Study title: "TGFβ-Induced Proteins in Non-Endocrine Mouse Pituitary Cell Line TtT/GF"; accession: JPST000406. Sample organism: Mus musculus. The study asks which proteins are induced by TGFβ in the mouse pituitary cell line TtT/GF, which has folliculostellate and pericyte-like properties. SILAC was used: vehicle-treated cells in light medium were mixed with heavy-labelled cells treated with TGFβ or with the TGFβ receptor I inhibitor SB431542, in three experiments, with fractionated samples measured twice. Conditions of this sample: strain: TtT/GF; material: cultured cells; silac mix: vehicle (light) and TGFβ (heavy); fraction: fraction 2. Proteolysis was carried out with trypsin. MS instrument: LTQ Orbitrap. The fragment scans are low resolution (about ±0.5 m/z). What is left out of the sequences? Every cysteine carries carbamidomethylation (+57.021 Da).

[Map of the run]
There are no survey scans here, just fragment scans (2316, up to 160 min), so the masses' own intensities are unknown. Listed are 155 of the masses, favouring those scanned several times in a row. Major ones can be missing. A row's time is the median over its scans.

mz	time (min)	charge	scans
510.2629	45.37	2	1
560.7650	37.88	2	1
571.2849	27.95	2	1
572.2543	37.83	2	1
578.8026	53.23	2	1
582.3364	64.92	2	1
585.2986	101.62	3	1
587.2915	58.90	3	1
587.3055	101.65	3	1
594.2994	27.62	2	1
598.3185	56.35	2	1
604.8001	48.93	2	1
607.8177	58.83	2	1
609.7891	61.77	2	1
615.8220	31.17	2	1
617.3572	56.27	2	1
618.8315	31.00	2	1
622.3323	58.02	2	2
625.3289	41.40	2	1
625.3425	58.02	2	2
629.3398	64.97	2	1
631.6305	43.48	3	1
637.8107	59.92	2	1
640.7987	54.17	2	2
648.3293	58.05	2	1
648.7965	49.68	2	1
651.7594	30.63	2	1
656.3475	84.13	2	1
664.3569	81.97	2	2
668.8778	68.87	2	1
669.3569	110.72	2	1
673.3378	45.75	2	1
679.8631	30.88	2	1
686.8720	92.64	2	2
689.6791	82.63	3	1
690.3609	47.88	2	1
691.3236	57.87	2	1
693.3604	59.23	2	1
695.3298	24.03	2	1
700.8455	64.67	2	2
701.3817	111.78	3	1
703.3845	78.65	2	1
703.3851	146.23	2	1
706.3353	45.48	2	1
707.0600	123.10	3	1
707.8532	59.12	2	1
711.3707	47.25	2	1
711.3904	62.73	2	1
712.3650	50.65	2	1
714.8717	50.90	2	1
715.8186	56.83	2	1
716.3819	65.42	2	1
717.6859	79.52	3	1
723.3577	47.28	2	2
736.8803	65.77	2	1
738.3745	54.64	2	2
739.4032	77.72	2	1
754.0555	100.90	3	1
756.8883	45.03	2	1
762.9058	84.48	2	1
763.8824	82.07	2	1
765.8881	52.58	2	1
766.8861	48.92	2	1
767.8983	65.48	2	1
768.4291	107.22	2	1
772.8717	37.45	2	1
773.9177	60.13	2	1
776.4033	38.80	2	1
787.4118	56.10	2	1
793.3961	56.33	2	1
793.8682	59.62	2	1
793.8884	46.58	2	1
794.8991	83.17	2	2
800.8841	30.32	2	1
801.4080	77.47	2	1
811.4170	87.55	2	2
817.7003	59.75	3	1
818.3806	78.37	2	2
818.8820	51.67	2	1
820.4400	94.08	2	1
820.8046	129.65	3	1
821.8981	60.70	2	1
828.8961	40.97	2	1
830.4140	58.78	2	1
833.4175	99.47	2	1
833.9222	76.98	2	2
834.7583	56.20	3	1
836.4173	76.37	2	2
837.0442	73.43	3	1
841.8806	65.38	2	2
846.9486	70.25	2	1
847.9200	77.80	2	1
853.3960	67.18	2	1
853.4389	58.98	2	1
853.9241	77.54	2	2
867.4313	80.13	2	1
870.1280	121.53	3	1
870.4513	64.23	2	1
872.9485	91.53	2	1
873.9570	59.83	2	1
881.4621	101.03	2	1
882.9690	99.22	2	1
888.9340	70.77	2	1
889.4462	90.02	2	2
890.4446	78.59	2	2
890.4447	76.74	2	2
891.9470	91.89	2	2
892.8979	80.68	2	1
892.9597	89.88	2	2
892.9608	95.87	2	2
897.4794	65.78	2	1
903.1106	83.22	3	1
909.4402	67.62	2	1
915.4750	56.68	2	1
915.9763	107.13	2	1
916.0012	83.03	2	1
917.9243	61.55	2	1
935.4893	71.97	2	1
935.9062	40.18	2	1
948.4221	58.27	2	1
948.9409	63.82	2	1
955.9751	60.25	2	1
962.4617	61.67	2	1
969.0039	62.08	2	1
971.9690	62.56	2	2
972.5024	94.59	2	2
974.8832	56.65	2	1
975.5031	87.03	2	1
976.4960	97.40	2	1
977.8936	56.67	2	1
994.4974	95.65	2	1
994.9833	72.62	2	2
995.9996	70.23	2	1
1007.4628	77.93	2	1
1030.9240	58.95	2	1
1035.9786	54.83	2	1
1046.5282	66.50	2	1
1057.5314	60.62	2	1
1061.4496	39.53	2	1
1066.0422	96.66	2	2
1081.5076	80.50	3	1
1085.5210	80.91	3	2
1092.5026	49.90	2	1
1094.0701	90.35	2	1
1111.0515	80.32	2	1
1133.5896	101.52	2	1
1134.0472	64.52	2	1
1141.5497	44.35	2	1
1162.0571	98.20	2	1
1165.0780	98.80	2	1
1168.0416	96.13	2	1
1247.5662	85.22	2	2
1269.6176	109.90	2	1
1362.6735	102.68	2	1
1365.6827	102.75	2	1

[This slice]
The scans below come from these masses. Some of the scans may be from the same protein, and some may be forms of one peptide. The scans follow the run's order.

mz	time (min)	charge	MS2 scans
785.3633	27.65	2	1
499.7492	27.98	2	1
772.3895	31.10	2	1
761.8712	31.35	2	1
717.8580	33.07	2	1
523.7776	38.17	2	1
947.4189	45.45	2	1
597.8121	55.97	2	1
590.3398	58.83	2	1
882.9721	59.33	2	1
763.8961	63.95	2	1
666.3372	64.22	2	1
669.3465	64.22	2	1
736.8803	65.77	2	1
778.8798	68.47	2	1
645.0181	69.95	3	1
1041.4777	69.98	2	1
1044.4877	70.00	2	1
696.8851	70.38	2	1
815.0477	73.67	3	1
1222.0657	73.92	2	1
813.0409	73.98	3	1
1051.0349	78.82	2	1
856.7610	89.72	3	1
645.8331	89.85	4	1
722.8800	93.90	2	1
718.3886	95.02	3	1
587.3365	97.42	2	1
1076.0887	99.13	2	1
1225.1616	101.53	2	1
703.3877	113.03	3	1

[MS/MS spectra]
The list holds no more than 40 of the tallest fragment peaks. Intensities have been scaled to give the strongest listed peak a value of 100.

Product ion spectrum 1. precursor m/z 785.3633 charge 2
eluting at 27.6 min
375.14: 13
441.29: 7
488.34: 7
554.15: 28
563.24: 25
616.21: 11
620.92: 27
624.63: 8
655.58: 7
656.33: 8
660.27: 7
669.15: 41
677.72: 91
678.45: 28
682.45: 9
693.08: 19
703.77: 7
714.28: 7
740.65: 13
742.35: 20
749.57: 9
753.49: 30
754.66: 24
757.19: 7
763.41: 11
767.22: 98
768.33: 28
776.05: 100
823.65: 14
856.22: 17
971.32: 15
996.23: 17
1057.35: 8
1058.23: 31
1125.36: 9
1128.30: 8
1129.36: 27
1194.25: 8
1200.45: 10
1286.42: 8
Fragment annotation: 441.29 is b5 | 682.45 is y6 | 693.08 is y14++ | 714.28 is b8 | 776.05 is precursor-H2O++ | 856.22 is y8 | 971.32 is y9 | 1058.23 is y10 | 1129.36 is y11 | 1200.45 is y12 | 1286.42 is b14
Plausible peptides:
1) ALGQAASDSSGPEDMK(+6), 99%

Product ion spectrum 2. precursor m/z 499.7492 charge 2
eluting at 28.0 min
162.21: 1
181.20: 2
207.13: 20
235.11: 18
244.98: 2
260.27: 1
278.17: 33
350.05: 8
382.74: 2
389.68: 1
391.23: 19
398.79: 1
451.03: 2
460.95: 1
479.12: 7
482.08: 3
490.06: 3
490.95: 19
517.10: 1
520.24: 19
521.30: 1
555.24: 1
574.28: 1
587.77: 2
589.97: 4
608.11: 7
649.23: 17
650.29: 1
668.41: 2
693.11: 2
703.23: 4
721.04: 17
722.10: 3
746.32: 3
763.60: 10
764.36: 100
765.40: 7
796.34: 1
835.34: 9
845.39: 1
Fragment annotation: 207.13 is a2 | 235.11 is b2 | 278.17 is y2 | 350.05 is b3 | 382.74 is y6++ | 391.23 is y3 | 451.03 is a4 | 479.12 is b4 | 490.95 is precursor-H2O++ | 520.24 is y4 | 521.30 is y4 isotope | 608.11 is b5 | 649.23 is y5 | 650.29 is y5 isotope | 703.23 is b6-H2O | 746.32 is y6-H2O | 764.36 is y6 | 765.40 is y6 isotope | 835.34 is y7
Plausible peptides:
1) YADEEIPR(+6), 99%

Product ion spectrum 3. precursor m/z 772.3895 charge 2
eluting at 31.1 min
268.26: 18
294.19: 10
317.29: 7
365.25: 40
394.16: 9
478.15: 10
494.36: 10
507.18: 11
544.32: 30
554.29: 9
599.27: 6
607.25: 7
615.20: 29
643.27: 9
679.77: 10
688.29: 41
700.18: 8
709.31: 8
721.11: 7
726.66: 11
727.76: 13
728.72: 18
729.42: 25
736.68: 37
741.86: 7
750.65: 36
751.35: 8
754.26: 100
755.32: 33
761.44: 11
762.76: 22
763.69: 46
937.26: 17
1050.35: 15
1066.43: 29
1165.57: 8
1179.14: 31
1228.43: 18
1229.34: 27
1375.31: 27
Fragment annotation: 268.26 is y2 | 365.25 is y3 | 478.15 is b5 | 494.36 is y4 | 607.25 is b6 | 688.29 is y12++ | 721.11 is b7 | 727.76 is y13-H2O++ | 736.68 is y13++ | 937.26 is y8 | 1050.35 is b10 | 1066.43 is y9 | 1165.57 is y10 | 1179.14 is b11 | 1375.31 is y12
Plausible peptides:
1) APPLVENEEAEPSR(+6), 99%

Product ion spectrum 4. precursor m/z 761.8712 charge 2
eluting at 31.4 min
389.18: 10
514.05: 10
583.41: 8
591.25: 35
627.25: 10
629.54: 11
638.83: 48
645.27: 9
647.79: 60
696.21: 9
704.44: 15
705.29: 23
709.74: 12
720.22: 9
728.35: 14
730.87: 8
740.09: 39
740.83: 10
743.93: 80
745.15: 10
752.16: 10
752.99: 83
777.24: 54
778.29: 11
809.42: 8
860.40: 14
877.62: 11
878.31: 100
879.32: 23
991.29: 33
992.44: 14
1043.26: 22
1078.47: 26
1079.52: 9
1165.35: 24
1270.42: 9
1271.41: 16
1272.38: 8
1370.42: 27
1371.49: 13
Fragment annotation: 389.18 is y3 | 514.05 is b5-H2O | 583.41 is y11++ | 591.25 is y5 | 627.25 is b6-H2O | 638.83 is y12-H2O++ | 645.27 is b6 | 647.79 is y12++ | 696.21 is y13-H2O++ | 705.29 is y13++ | 720.22 is y6 | 752.99 is precursor-H2O++ | 777.24 is y7 | 778.29 is y7 isotope | 860.40 is y8-H2O | 878.31 is y8 | 879.32 is y8 isotope | 991.29 is y9 | 992.44 is y9 isotope | 1078.47 is y10 | 1079.52 is y10 isotope | 1165.35 is y11 | 1271.41 is b12 | 1272.38 is b12 isotope | 1370.42 is b13 | 1371.49 is b13 isotope
Plausible peptides:
1) IDESSLTGESDHVK(+6), 99%

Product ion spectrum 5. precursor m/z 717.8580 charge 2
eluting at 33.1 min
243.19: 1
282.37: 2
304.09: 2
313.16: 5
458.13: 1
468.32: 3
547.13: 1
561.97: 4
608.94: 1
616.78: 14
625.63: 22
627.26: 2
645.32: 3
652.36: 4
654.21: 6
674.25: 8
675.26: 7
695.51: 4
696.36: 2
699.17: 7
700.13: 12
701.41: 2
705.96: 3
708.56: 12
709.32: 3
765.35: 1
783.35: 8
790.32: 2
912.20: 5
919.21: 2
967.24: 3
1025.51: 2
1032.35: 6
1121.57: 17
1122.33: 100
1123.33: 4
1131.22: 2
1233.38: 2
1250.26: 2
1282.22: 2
Fragment annotation: 313.16 is b3 | 468.32 is y4 | 561.97 is y10++ | 616.78 is y11-H2O++ | 625.63 is y11++ | 652.36 is b6 | 654.21 is y6 | 708.56 is precursor-H2O++ | 765.35 is y7-H2O | 783.35 is y7 | 912.20 is y8 | 967.24 is b9 | 1122.33 is y10 | 1123.33 is y10 isotope | 1233.38 is y11-NH3
Plausible peptides:
1) ALQPLEEGEGEEK(+6), 99%

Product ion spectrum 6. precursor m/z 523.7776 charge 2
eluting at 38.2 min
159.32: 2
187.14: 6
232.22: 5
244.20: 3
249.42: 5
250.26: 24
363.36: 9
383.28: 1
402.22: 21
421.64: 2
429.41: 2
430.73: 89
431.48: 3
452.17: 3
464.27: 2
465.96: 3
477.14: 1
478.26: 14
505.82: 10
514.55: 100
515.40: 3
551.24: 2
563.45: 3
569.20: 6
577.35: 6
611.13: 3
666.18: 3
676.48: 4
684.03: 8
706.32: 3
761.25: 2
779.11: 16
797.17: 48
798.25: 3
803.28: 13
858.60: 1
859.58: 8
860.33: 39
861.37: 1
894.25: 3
Fragment annotation: 187.14 is b2 | 232.22 is y2-H2O | 244.20 is b3 | 250.26 is y2 | 363.36 is y3 | 402.22 is y7++ | 430.73 is y8++ | 452.17 is b5-H2O | 478.26 is y4 | 514.55 is precursor-H2O++ | 551.24 is b6-H2O | 569.20 is b6 | 577.35 is y5 | 666.18 is b7-H2O | 706.32 is y6 | 779.11 is b8-H2O | 797.17 is b8 | 798.25 is b8 isotope | 803.28 is y7 | 860.33 is y8 | 861.37 is y8 isotope | 894.25 is b9
Plausible peptides:
1) GEGPEVDIPK(+6), 99%

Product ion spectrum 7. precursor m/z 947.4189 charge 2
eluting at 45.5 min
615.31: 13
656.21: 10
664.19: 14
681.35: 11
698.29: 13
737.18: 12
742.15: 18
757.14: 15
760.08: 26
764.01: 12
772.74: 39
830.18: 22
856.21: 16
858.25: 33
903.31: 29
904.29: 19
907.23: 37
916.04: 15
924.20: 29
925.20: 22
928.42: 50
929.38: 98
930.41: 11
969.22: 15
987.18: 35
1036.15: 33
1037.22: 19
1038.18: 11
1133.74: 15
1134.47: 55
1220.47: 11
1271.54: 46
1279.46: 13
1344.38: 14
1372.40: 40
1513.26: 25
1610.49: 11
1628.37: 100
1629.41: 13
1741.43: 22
Fragment annotation: 656.21 is y5 | 737.18 is y12++ | 742.15 is b7-H2O | 757.14 is y6 | 760.08 is b7 | 772.74 is y13++ | 830.18 is y14++ | 858.25 is y7 | 907.23 is b8 | 969.22 is y8-H2O | 987.18 is y8 | 1036.15 is b9 | 1037.22 is b9 isotope | 1134.47 is y9 | 1220.47 is b11-H2O | 1271.54 is y10 | 1372.40 is y11 | 1513.26 is b13 | 1610.49 is b14-H2O | 1628.37 is b14 | 1629.41 is b14 isotope | 1741.43 is b15
Plausible peptides:
1) AYDATTHFETTCDDIK(+6), 99%

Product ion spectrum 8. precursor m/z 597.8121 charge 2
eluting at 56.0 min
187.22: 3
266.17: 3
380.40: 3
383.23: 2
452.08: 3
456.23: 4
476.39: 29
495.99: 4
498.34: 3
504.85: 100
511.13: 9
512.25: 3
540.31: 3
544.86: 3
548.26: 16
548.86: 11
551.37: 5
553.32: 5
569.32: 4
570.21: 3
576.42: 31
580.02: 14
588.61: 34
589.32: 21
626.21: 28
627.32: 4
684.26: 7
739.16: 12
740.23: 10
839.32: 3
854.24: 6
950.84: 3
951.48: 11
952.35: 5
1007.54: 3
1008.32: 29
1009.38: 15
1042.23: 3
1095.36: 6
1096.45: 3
Fragment annotation: 187.22 is b2 | 266.17 is y2 | 456.23 is b5 | 476.39 is y8++ | 504.85 is y9++ | 511.13 is y4 | 512.25 is y4 isotope | 548.26 is y10++ | 569.32 is b6 | 588.61 is precursor-H2O++ | 626.21 is y5 | 627.32 is y5 isotope | 684.26 is b7 | 739.16 is y6 | 854.24 is y7 | 951.48 is y8 | 952.35 is y8 isotope | 1008.32 is y9 | 1009.38 is y9 isotope | 1042.23 is b10 | 1095.36 is y10 | 1096.45 is y10 isotope
Plausible peptides:
1) VSGPDLDMNLK(+6), 99%

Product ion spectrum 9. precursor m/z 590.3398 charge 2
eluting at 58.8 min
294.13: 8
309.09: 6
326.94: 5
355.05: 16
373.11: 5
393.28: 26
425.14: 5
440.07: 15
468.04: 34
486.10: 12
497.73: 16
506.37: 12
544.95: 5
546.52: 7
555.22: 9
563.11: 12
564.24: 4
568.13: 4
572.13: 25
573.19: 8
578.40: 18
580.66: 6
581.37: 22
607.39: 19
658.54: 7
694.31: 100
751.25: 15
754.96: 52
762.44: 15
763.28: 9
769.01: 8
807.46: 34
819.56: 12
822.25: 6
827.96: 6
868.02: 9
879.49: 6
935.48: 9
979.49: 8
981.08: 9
Fragment annotation: 294.13 is y2 | 355.05 is b4-H2O | 373.11 is b4 | 393.28 is y3 | 440.07 is y8++ | 468.04 is y9++ or b5-H2O | 486.10 is b5 | 506.37 is y4 | 555.22 is b6-H2O | 581.37 is precursor-H2O++ | 607.39 is y5 | 694.31 is y6 | 807.46 is y7 | 935.48 is y9
Plausible peptides:
1) EDGAISTIVLR(+6), 99%

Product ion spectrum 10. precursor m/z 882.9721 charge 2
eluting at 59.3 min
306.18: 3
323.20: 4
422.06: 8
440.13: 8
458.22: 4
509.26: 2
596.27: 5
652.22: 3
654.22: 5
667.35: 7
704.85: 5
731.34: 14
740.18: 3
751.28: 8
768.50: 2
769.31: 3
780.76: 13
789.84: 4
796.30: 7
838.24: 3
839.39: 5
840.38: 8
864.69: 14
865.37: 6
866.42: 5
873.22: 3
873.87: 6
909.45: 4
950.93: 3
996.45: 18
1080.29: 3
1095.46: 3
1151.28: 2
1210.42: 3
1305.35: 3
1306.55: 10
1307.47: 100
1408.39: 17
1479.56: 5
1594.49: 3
Fragment annotation: 306.18 is y3-NH3 | 323.20 is y3 | 440.13 is b5-H2O | 458.22 is b5 | 509.26 is y5 | 596.27 is y6 | 652.22 is b7-H2O | 654.22 is y13++ | 667.35 is y7 | 704.85 is y14++ | 731.34 is y15-H2O++ | 751.28 is b8-H2O | 769.31 is b8 | 780.76 is y16-H2O++ | 789.84 is y16++ | 796.30 is y8 | 838.24 is b9-H2O | 839.39 is b9-NH3 | 873.87 is precursor-H2O++ | 909.45 is y9 | 996.45 is y10 | 1095.46 is y11 | 1210.42 is y12 | 1307.47 is y13 | 1479.56 is y15
Plausible peptides:
1) VSVATPDVSLEASEGAVK(+6), 99%

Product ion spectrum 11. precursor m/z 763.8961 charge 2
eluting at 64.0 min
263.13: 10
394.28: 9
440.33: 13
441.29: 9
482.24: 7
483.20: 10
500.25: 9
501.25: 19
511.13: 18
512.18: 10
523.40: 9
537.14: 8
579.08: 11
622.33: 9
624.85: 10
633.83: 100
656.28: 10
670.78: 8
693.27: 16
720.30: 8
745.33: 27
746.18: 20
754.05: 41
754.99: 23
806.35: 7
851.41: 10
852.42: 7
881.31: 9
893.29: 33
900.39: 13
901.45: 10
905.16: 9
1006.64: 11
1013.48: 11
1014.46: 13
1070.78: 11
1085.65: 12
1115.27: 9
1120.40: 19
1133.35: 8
Fragment annotation: 394.28 is y4 | 622.33 is y6 | 633.83 is b7 | 670.78 is y14++ | 693.27 is y7 | 806.35 is y8 | 893.29 is y9 | 905.16 is b10 | 1006.64 is y10 | 1115.27 is b12-H2O | 1120.40 is y12 | 1133.35 is b12
Plausible peptides:
1) DAGYGGISLAVEGPSK(+6), 99%

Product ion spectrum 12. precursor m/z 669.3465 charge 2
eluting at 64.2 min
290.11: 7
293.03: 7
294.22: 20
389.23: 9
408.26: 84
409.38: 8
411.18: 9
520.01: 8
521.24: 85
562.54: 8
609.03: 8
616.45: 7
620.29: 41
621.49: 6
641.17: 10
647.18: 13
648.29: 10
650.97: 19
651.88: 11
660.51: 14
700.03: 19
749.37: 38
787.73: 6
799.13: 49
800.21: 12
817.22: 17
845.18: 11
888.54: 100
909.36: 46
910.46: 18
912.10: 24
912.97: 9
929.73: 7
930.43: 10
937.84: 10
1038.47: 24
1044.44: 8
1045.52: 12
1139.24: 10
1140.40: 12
Fragment annotation: 294.22 is y2 | 408.26 is y3 | 409.38 is y3 isotope | 411.18 is b4-H2O | 520.01 is y8++ | 521.24 is y4 | 620.29 is y5 | 621.49 is y5 isotope | 660.51 is precursor-H2O++ | 749.37 is y6 | 817.22 is b7 | 909.36 is y7 | 910.46 is y7 isotope | 930.43 is b8 | 1038.47 is y8 | 1044.44 is b9 | 1140.40 is b10-NH3
Plausible peptides:
1) EGIECEVINLR(+6), 99%

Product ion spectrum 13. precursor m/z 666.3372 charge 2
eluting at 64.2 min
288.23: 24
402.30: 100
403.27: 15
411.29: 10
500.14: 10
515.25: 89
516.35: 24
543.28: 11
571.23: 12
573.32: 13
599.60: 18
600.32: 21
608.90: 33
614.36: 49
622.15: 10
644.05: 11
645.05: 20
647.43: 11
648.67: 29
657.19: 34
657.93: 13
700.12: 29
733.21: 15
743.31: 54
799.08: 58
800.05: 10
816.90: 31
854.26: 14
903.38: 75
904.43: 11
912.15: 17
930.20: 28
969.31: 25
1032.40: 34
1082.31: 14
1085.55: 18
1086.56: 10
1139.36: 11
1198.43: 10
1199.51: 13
Against scan 12, this peptide measures about 6.02 Da lighter. Shared peaks include scan 12's b8. Shifted by that mass: scan 12's y2 to 288.23, y3 to 402.30, y4 to 515.25, y5 to 614.36, y6 to 743.31.
Fragment annotation: 288.23 is y2 | 402.30 is y3 | 403.27 is y3 isotope | 411.29 is b4-H2O | 515.25 is y4 | 516.35 is y4 isotope | 571.23 is b5-H2O | 573.32 is y9++ | 614.36 is y5 | 657.19 is precursor-H2O++ | 700.12 is b6-H2O | 743.31 is y6 | 903.38 is y7 | 904.43 is y7 isotope | 930.20 is b8 | 1032.40 is y8 | 1139.36 is b10-H2O
Plausible peptides:
1) EGIECEVINLR, 99%

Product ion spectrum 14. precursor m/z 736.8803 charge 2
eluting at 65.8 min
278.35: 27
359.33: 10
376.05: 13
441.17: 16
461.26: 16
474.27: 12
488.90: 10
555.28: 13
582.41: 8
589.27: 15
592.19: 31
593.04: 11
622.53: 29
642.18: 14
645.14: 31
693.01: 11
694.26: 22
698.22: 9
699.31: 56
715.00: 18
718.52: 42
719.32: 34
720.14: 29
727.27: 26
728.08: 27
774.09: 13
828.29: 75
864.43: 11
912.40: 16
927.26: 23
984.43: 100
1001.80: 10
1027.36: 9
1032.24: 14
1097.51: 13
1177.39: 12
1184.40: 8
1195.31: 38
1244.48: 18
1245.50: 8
Fragment annotation: 376.05 is b3 | 441.17 is y3 | 461.26 is a4 | 488.90 is b4 | 555.28 is y4 | 642.18 is y5 | 645.14 is b6 | 699.31 is y6 | 774.09 is b7 | 828.29 is y7 | 927.26 is y8 | 984.43 is y9 | 1032.24 is b10 | 1097.51 is y10 | 1177.39 is b11-H2O | 1195.31 is b11 | 1244.48 is y11 | 1245.50 is y11 isotope
Plausible peptides:
1) LDFIGVEGSNYPR(+6), 99%

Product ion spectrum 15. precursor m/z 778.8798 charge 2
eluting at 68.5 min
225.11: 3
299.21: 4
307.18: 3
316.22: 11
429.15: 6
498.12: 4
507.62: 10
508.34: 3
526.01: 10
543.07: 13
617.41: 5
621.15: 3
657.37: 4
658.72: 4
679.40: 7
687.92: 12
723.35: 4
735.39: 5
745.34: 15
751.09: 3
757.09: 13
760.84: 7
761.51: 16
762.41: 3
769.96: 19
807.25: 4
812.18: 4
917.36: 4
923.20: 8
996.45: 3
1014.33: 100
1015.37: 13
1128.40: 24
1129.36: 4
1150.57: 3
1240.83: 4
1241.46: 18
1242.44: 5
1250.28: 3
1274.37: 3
Fragment annotation: 307.18 is y3 | 316.22 is b2 | 429.15 is b3 | 507.62 is y10++ | 526.01 is b4-NH3 | 543.07 is b4 | 617.41 is y5 | 621.15 is y12++ | 679.40 is b6-H2O | 687.92 is y6 | 745.34 is y7 | 769.96 is precursor-H2O++ | 812.18 is b7 | 917.36 is y9 | 923.20 is b9-NH3 | 996.45 is y10-H2O | 1014.33 is y10 | 1015.37 is y10 isotope | 1128.40 is y11 | 1129.36 is y11 isotope | 1241.46 is y12 | 1242.44 is y12 isotope | 1250.28 is b11
Plausible peptides:
1) WELNPGDGAFYGPK(+6), 99%

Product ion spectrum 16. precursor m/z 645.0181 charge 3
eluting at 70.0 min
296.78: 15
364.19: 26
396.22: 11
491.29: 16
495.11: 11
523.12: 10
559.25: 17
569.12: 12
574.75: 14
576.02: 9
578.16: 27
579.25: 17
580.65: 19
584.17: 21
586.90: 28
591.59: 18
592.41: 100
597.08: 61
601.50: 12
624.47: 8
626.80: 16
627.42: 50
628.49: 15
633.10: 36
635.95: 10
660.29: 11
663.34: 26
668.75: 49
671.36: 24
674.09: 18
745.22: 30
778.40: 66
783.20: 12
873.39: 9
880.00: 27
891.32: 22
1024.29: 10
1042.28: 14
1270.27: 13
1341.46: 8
Fragment annotation: 296.78 is y5++ | 495.11 is y4 | 576.02 is y11++ | 578.16 is b12++ | 592.41 is y5 | 597.08 is b6 | 626.80 is b13-H2O++ | 635.95 is b13++ | 663.34 is y6 | 668.75 is y13++ | 671.36 is b14++ | 778.40 is y7 | 783.20 is b8 | 873.39 is y8-H2O | 880.00 is y17++ | 891.32 is y8 | 1042.28 is b11 | 1341.46 is b14
Plausible peptides:
1) SSPVIIDASTAIDAPSNLR(+6), 90%

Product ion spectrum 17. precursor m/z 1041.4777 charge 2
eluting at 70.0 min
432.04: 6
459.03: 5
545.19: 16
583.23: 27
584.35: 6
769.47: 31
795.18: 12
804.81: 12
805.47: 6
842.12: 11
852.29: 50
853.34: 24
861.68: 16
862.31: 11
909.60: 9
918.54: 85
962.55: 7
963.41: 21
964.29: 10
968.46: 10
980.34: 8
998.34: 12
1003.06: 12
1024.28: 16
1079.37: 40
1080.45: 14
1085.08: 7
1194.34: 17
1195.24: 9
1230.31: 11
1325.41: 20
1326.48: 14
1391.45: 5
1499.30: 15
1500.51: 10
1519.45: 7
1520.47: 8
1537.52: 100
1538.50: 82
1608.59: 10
Fragment annotation: 545.19 is b5 | 583.23 is y4 | 584.35 is y4 isotope | 769.47 is y13++ | 795.18 is y6 | 804.81 is y14++ | 852.29 is y7 | 853.34 is y7 isotope | 861.68 is y15++ | 918.54 is y16++ | 968.46 is b17++ | 980.34 is y8 | 1003.06 is b9 | 1079.37 is y9 | 1080.45 is y9 isotope | 1194.34 is y10 | 1195.24 is y10 isotope | 1230.31 is b11 | 1325.41 is y11 | 1326.48 is y11 isotope | 1499.30 is b14 | 1519.45 is y13-H2O | 1520.47 is y13-NH3 | 1537.52 is y13 | 1538.50 is y13 isotope | 1608.59 is y14
Plausible peptides:
1) MDINAPDMDVQGPDWHLK, 99%

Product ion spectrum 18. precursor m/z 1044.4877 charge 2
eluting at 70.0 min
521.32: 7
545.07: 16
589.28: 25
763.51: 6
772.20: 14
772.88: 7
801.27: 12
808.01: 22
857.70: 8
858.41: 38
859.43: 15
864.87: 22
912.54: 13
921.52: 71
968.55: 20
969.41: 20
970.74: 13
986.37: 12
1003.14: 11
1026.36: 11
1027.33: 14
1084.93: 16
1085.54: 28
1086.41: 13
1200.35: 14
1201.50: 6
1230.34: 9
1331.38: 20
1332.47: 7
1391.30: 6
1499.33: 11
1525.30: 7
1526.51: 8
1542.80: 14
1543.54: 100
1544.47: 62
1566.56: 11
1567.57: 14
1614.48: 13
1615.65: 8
Against scan 17, this peptide measures about 6.02 Da heavier. The peaks in common include that scan's b5, b9, b11 and b14. Moved by the same mass: scan 17's y4 to 589.28, y6 to 801.27, y7 to 858.41, y8 to 986.37, y9 to 1085.54.
Fragment annotation: 545.07 is b5 | 589.28 is y4 | 772.20 is y13++ | 801.27 is y6 | 808.01 is y14++ | 858.41 is y7 | 859.43 is y7 isotope | 864.87 is y15++ | 912.54 is y16-H2O++ | 921.52 is y16++ | 986.37 is y8 | 1003.14 is b9 | 1085.54 is y9 | 1086.41 is y9 isotope | 1200.35 is y10 | 1201.50 is y10 isotope | 1230.34 is b11 | 1331.38 is y11 | 1332.47 is y11 isotope | 1499.33 is b14 | 1526.51 is y13-NH3 | 1543.54 is y13 | 1544.47 is y13 isotope | 1614.48 is y14 | 1615.65 is y14 isotope
Plausible peptides:
1) MDINAPDMDVQGPDWHLK(+6), 99%

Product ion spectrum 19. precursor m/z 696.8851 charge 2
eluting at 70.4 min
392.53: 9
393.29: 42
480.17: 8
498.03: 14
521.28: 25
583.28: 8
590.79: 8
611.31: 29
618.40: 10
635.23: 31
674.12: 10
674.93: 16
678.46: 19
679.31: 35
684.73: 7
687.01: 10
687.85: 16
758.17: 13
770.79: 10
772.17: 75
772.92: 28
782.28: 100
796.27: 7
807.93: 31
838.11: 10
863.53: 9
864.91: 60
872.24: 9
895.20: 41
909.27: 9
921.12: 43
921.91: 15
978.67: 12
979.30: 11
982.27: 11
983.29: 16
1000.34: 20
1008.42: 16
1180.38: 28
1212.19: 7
Fragment annotation: 393.29 is y3 | 480.17 is b5-H2O | 498.03 is b5 | 521.28 is y4 | 583.28 is a6 | 590.79 is y10++ | 611.31 is b6 | 635.23 is y5 | 687.85 is precursor-H2O++ | 758.17 is b7 | 782.28 is y6 | 872.24 is b8 | 895.20 is y7 | 982.27 is b9-H2O | 983.29 is b9-NH3 | 1000.34 is b9 | 1008.42 is y8 | 1180.38 is y10
Plausible peptides:
1) VLGDLIFNQPDR(+6), 99%

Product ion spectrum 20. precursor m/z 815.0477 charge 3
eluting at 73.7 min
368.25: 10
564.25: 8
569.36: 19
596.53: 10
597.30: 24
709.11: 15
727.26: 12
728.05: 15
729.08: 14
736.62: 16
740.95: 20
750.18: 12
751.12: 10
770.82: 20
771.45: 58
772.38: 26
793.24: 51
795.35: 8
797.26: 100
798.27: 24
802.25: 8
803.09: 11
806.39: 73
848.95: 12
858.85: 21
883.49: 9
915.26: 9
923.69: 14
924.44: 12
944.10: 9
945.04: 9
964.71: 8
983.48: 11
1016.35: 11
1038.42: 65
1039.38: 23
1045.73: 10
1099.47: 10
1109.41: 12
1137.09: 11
Fragment annotation: 368.25 is y3 | 564.25 is b9++ | 597.30 is y6 | 771.45 is y20-H2O+++ | 793.24 is b13++ | 858.85 is b14++ | 1038.42 is b18++ | 1109.41 is y19++ or b9-NH3 | 1137.09 is b20-H2O++
Plausible peptides:
1) ILQDYVEHQVDDEMMSAASQK(+6), 55%

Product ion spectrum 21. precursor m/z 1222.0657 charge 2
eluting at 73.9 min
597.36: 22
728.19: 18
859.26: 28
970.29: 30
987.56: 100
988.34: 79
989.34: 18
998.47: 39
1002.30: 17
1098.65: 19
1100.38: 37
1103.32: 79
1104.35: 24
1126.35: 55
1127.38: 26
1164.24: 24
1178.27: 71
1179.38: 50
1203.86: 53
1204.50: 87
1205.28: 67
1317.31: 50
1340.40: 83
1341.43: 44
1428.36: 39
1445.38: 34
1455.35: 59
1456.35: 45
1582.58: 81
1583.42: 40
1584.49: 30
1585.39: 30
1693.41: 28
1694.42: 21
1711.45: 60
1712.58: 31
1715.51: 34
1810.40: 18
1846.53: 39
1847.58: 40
Fragment annotation: 728.19 is y7 | 859.26 is y8 | 970.29 is a8 | 1103.32 is y10 | 1104.35 is y10 isotope | 1126.35 is b9 | 1127.38 is b9 isotope | 1317.31 is y12 | 1340.40 is b11 | 1341.43 is b11 isotope | 1445.38 is y13 | 1455.35 is b12 | 1456.35 is b12 isotope | 1582.58 is y14 | 1583.42 is y14 isotope | 1693.41 is y15-H2O | 1694.42 is y15-H2O isotope | 1711.45 is y15 | 1712.58 is y15 isotope | 1715.51 is b14 | 1810.40 is y16 | 1846.53 is b15 | 1847.58 is b15 isotope
Plausible peptides:
1) ILQDYVEHQVDDEMMSAASQK(+6), 99%

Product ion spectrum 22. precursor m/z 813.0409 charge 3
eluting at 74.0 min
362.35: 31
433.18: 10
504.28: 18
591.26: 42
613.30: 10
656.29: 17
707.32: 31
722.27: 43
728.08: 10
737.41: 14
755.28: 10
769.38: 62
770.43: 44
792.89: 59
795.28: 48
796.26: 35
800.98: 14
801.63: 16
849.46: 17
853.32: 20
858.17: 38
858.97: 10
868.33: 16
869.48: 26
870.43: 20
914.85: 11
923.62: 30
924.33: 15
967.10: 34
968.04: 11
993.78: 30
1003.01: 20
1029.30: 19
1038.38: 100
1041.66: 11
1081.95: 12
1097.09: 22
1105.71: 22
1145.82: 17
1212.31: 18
Fragment annotation: 362.35 is y3 | 433.18 is y4 | 504.28 is y5 | 591.26 is y6 | 613.30 is b10++ | 656.29 is y12++ | 722.27 is y7 | 728.08 is b12++ | 792.89 is b13++ | 849.46 is b14-H2O++ | 853.32 is y8 or y15++ | 858.17 is b14++ | 914.85 is b15-H2O++ | 923.62 is b15++ | 967.10 is b16++ | 993.78 is b17-H2O++ | 1003.01 is b17++ | 1029.30 is b18-H2O++ | 1038.38 is b18++ | 1081.95 is b19++ | 1105.71 is y19++ | 1145.82 is b20++ | 1212.31 is y11
Plausible peptides:
1) ILQDYVEHQVDDEMMSAASQK, 99%

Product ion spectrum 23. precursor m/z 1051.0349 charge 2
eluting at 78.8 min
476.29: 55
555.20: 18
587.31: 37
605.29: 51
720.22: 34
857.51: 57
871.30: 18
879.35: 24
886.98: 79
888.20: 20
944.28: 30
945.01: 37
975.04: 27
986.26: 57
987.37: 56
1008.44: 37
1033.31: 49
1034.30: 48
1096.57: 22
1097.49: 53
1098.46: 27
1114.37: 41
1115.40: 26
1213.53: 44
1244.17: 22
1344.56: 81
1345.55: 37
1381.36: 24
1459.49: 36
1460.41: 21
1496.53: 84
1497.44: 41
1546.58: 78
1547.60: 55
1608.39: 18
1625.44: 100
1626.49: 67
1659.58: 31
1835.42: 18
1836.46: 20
Fragment annotation: 476.29 is y4 | 555.20 is b5 | 605.29 is y5 | 720.22 is y6 | 857.51 is y7 | 871.30 is b8-NH3 | 886.98 is y15++ | 944.28 is y16++ | 975.04 is b17++ | 986.26 is y8 | 1096.57 is y9-H2O | 1114.37 is y9 | 1213.53 is y10 | 1244.17 is b11 | 1344.56 is y11 | 1345.55 is y11 isotope | 1381.36 is b12 | 1459.49 is y12 | 1460.41 is y12 isotope | 1496.53 is b13 | 1497.44 is b13 isotope | 1546.58 is y13 | 1547.60 is y13 isotope | 1608.39 is b14-NH3 | 1625.44 is b14 | 1626.49 is b14 isotope | 1659.58 is y14 | 1835.42 is b16 | 1836.46 is b16 isotope
Plausible peptides:
1) NVDLLSDMVQEHDEPILK(+6), 99%

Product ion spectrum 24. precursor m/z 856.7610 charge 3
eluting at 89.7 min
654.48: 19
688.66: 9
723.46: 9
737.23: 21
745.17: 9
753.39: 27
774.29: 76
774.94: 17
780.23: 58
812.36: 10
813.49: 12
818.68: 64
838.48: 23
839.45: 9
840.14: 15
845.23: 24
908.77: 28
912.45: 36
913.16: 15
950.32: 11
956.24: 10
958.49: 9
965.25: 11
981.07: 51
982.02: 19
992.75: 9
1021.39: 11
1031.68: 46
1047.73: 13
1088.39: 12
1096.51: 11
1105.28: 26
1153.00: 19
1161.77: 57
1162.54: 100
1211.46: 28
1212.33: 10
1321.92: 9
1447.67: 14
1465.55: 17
Fragment annotation: 654.48 is y16+++ | 737.23 is y18+++ | 745.17 is b6 | 753.39 is y6 | 774.29 is y13++ | 780.23 is y19+++ | 818.68 is y20+++ | 908.77 is b15++ | 912.45 is y15++ | 965.25 is y8 or b16++ | 981.07 is y16++ | 1021.39 is b8 | 1031.68 is y17++ | 1105.28 is y18++ | 1153.00 is b19-H2O++ | 1162.54 is b19++ | 1211.46 is b20++ | 1447.67 is b12
Plausible peptides:
1) DDEFTHLYTLIVRPDNTYEVK, 99%

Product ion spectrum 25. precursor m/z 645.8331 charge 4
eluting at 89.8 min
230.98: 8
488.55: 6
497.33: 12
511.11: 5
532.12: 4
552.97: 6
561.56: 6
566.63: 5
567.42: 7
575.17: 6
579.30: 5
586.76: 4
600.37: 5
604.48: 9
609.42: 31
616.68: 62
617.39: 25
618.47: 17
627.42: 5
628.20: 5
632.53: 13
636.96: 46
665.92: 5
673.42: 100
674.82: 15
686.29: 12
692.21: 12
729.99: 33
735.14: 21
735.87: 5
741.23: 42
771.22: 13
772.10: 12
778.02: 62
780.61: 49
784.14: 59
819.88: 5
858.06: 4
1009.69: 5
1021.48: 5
Compared with scan 24, the neutral mass is about 12.04 Da heavier. Recurring here: that scan's b8. Shifted by that mass, divided by the ion's charge: scan 24's y13++ to 780.61, y18+++ to 741.23, y19+++ to 784.14.
Fragment annotation: 230.98 is b2 | 567.42 is y9++ | 575.17 is y14+++ | 609.42 is b10-H2O++ | 616.68 is y10++ | 627.42 is y5-H2O | 665.92 is b11-H2O++ | 673.42 is y11++ | 674.82 is b11++ | 686.29 is y17-H2O+++ | 692.21 is y17+++ | 729.99 is y12++ | 741.23 is y18+++ | 780.61 is y13++ | 784.14 is y19+++ | 1021.48 is b8
Plausible peptides:
1) DDEFTHLYTLIVR(+6)PDNTYEVK(+6), 90%

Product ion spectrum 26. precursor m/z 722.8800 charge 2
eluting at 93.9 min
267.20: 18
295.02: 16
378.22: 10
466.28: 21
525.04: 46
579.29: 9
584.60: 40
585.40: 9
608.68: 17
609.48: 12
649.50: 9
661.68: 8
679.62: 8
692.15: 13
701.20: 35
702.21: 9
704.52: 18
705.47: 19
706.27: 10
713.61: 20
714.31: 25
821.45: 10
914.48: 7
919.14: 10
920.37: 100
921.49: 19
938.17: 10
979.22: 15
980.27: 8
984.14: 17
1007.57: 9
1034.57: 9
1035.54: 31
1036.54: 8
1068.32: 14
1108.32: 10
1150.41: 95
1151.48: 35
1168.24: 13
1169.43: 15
Fragment annotation: 295.02 is b2 | 466.28 is y4 | 525.04 is b4 | 579.29 is y5 | 649.50 is y11++ | 692.15 is y6 | 713.61 is precursor-H2O++ | 920.37 is y8 | 921.49 is y8 isotope | 979.22 is b8 | 980.27 is b8 isotope | 1035.54 is y9 | 1036.54 is y9 isotope | 1108.32 is b9 | 1150.41 is y10 | 1151.48 is y10 isotope
Plausible peptides:
1) FFDDPMLLELAK(+6), 99%

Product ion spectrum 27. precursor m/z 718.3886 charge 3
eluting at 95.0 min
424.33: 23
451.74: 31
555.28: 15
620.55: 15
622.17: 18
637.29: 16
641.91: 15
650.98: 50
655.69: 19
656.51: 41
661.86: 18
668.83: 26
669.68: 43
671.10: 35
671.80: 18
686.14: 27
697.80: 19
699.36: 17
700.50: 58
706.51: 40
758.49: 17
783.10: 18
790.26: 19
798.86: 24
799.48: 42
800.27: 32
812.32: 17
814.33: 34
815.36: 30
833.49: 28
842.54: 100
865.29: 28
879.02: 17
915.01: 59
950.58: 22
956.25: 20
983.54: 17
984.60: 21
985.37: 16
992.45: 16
Fragment annotation: 424.33 is y4 | 555.28 is y5 | 622.17 is b12++ | 637.29 is b6-NH3 | 671.10 is b13++ | 798.86 is y16++ | 812.32 is y8 | 842.54 is y17++ | 865.29 is b17++ | 915.01 is b18++ | 950.58 is b19++ | 956.25 is y19++
Plausible peptides:
1) EINLSPDSSSVIVSGLMVATK(+6), 90%

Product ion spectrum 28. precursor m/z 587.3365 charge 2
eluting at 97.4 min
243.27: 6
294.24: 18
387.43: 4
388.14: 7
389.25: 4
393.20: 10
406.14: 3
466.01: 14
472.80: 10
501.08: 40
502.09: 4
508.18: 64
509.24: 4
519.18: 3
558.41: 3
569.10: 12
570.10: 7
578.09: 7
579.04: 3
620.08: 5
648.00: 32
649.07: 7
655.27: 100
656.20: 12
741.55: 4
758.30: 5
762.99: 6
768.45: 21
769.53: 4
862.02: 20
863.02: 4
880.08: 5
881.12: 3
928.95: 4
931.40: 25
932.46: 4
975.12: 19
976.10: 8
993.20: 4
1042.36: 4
Fragment annotation: 294.24 is y2 | 388.14 is b3-H2O | 393.20 is y3 | 406.14 is b3 | 466.01 is y7++ | 501.08 is b4-H2O | 502.09 is b4-H2O isotope | 508.18 is y4 | 509.24 is y4 isotope | 519.18 is b4 | 655.27 is y5 | 656.20 is y5 isotope | 768.45 is y6 | 769.53 is y6 isotope | 931.40 is y7 | 932.46 is y7 isotope
Plausible peptides:
1) ELYLFDVLR(+6), 99%

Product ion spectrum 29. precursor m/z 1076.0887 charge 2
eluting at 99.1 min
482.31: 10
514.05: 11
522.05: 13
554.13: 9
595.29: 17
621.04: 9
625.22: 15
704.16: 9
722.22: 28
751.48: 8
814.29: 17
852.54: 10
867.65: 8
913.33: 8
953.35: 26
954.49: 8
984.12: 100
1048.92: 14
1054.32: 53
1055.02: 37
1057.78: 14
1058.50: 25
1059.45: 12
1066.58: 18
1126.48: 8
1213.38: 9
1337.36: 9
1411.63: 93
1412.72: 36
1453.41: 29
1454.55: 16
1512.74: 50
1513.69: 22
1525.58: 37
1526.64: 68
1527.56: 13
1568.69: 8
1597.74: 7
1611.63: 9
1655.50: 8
Fragment annotation: 482.31 is y4 | 522.05 is b5-H2O | 595.29 is y5 | 621.04 is b6-H2O | 722.22 is b7-H2O | 751.48 is y7 | 852.54 is y8 | 953.35 is y9 | 954.49 is y9 isotope | 1066.58 is y10 | 1411.63 is y13 | 1412.72 is y13 isotope | 1512.74 is y14 | 1513.69 is y14 isotope | 1611.63 is y15
Plausible peptides:
1) EPPTDVTPTFLTTGVLSTLR(+6), 99%

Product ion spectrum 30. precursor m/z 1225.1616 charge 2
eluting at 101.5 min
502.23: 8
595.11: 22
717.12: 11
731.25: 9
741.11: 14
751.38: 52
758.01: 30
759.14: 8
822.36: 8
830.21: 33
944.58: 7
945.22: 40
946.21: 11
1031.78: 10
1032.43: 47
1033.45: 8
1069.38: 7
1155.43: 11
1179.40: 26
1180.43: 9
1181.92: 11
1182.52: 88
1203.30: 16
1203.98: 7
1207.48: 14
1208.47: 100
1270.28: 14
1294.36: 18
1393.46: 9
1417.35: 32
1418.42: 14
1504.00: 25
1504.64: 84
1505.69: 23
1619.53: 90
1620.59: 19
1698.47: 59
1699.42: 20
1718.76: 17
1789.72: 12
Fragment annotation: 731.25 is b8 | 751.38 is y7 | 822.36 is y8 | 830.21 is b9 | 945.22 is b10 | 946.21 is b10 isotope | 1032.43 is y10 | 1033.45 is y10 isotope | 1155.43 is b12 | 1179.40 is y11 | 1180.43 is y11 isotope | 1270.28 is b13 | 1294.36 is y12 | 1417.35 is b14 | 1418.42 is b14 isotope | 1504.64 is y14 | 1505.69 is y14 isotope | 1619.53 is y15 | 1620.59 is y15 isotope | 1698.47 is b17 | 1699.42 is b17 isotope | 1718.76 is y16 | 1789.72 is y17
Plausible peptides:
1) IAAFADAAVDPIDFPLAPAYAVPK(+6), 90%

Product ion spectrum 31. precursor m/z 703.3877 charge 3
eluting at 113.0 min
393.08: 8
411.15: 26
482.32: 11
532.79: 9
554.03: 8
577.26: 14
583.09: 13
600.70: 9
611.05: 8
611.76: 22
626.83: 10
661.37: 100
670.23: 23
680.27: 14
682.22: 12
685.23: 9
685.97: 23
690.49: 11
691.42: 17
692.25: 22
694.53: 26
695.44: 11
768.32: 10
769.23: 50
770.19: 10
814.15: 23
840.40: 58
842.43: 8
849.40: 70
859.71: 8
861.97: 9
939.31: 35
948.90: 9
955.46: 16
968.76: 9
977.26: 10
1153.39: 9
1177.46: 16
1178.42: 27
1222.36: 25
Fragment annotation: 393.08 is y3-H2O | 411.15 is y3 | 482.32 is y4 | 532.79 is b10-H2O++ | 577.26 is b11++ | 583.09 is y5 or b5 | 611.76 is b12-H2O++ | 661.37 is b13-H2O++ | 670.23 is b13++ | 680.27 is y6-H2O | 682.22 is b6 | 769.23 is y7 | 770.19 is y7 isotope | 814.15 is b16++ | 840.40 is b17-H2O++ | 849.40 is b17++ | 939.31 is y18-H2O++ | 948.90 is y18++ | 955.46 is y9 | 1153.39 is b11
Plausible peptides:
1) LVLEQVVTSIASVADTAEEK(+6), 90%

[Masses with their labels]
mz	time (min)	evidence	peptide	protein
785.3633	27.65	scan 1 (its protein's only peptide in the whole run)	ALGQAASDSSGPEDMK(+6)	Nomo1 (rests on one peptide)
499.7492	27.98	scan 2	YADEEIPR(+6)	Flnb
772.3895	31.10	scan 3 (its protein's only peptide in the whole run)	APPLVENEEAEPSR(+6)	Gipc1 (rests on one peptide)
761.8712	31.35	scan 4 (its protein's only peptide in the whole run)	IDESSLTGESDHVK(+6)	Atp2b1 (or a close relative) (rests on one peptide)
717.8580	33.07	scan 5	ALQPLEEGEGEEK(+6)	Mvp
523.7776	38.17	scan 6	GEGPEVDIPK(+6)	Ahnak
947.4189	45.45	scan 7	AYDATTHFETTCDDIK(+6)	Gdi2
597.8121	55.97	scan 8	VSGPDLDMNLK(+6)	Ahnak
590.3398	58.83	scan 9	EDGAISTIVLR(+6)	Cct8
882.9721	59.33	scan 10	VSVATPDVSLEASEGAVK(+6)	Ahnak
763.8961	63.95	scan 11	DAGYGGISLAVEGPSK(+6)	Flnb
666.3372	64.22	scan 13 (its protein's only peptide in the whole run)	EGIECEVINLR	Pdhb (rests on one peptide)
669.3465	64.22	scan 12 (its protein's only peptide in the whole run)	EGIECEVINLR(+6)	Pdhb (rests on one peptide)
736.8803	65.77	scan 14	LDFIGVEGSNYPR(+6)	Ubap2l
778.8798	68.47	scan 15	WELNPGDGAFYGPK(+6)	Tars1
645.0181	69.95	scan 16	SSPVIIDASTAIDAPSNLR(+6)	Fn1
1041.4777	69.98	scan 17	MDINAPDMDVQGPDWHLK	Ahnak
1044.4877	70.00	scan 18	MDINAPDMDVQGPDWHLK(+6)	Ahnak
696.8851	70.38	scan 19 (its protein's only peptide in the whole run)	VLGDLIFNQPDR(+6)	Dcakd (rests on one peptide)
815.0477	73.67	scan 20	ILQDYVEHQVDDEMMSAASQK(+6) (uncertain)	Asns, if the peptide is right
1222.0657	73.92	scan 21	ILQDYVEHQVDDEMMSAASQK(+6)	Asns
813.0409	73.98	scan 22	ILQDYVEHQVDDEMMSAASQK	Asns
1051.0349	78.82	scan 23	NVDLLSDMVQEHDEPILK(+6)	Nap1l1
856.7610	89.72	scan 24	DDEFTHLYTLIVRPDNTYEVK	Calr
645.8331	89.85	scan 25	DDEFTHLYTLIVR(+6)PDNTYEVK(+6)	Calr
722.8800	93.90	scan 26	FFDDPMLLELAK(+6)	Eftud2
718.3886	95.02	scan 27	EINLSPDSSSVIVSGLMVATK(+6)	Fn1
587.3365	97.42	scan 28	ELYLFDVLR(+6)	Asns
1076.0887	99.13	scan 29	EPPTDVTPTFLTTGVLSTLR(+6)	Gmps
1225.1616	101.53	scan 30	IAAFADAAVDPIDFPLAPAYAVPK(+6)	Acat1
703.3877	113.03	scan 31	LVLEQVVTSIASVADTAEEK(+6)	Ipo5

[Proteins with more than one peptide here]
- Scans 2 and 11: 2 peptides of Filamin-B (Flnb, Q80X90). These scans cover residues 1497-1504 and 2029-2044 of its 2602 residues.
- Scans 6, 8, 10, 17 and 18: 4 peptides of AHNAK nucleoprotein (Ahnak, E9Q616). These scans cover residues 1359-1376, 1520-1529, 5077-5087 and 5165-5182 of its 5656 residues.
- Scans 16 and 27: 2 peptides of Fibronectin (Fn1, P11276). These scans cover residues 1857-1877 and 1982-2000 of its 2477 residues.
- Scans 21, 22 and 28: 2 peptides of Asparagine synthetase [glutamine-hydrolyzing] (Asns, Q61024). These scans cover residues 396-404 and 484-504 of its 561 residues. Scan 20 may belong here too.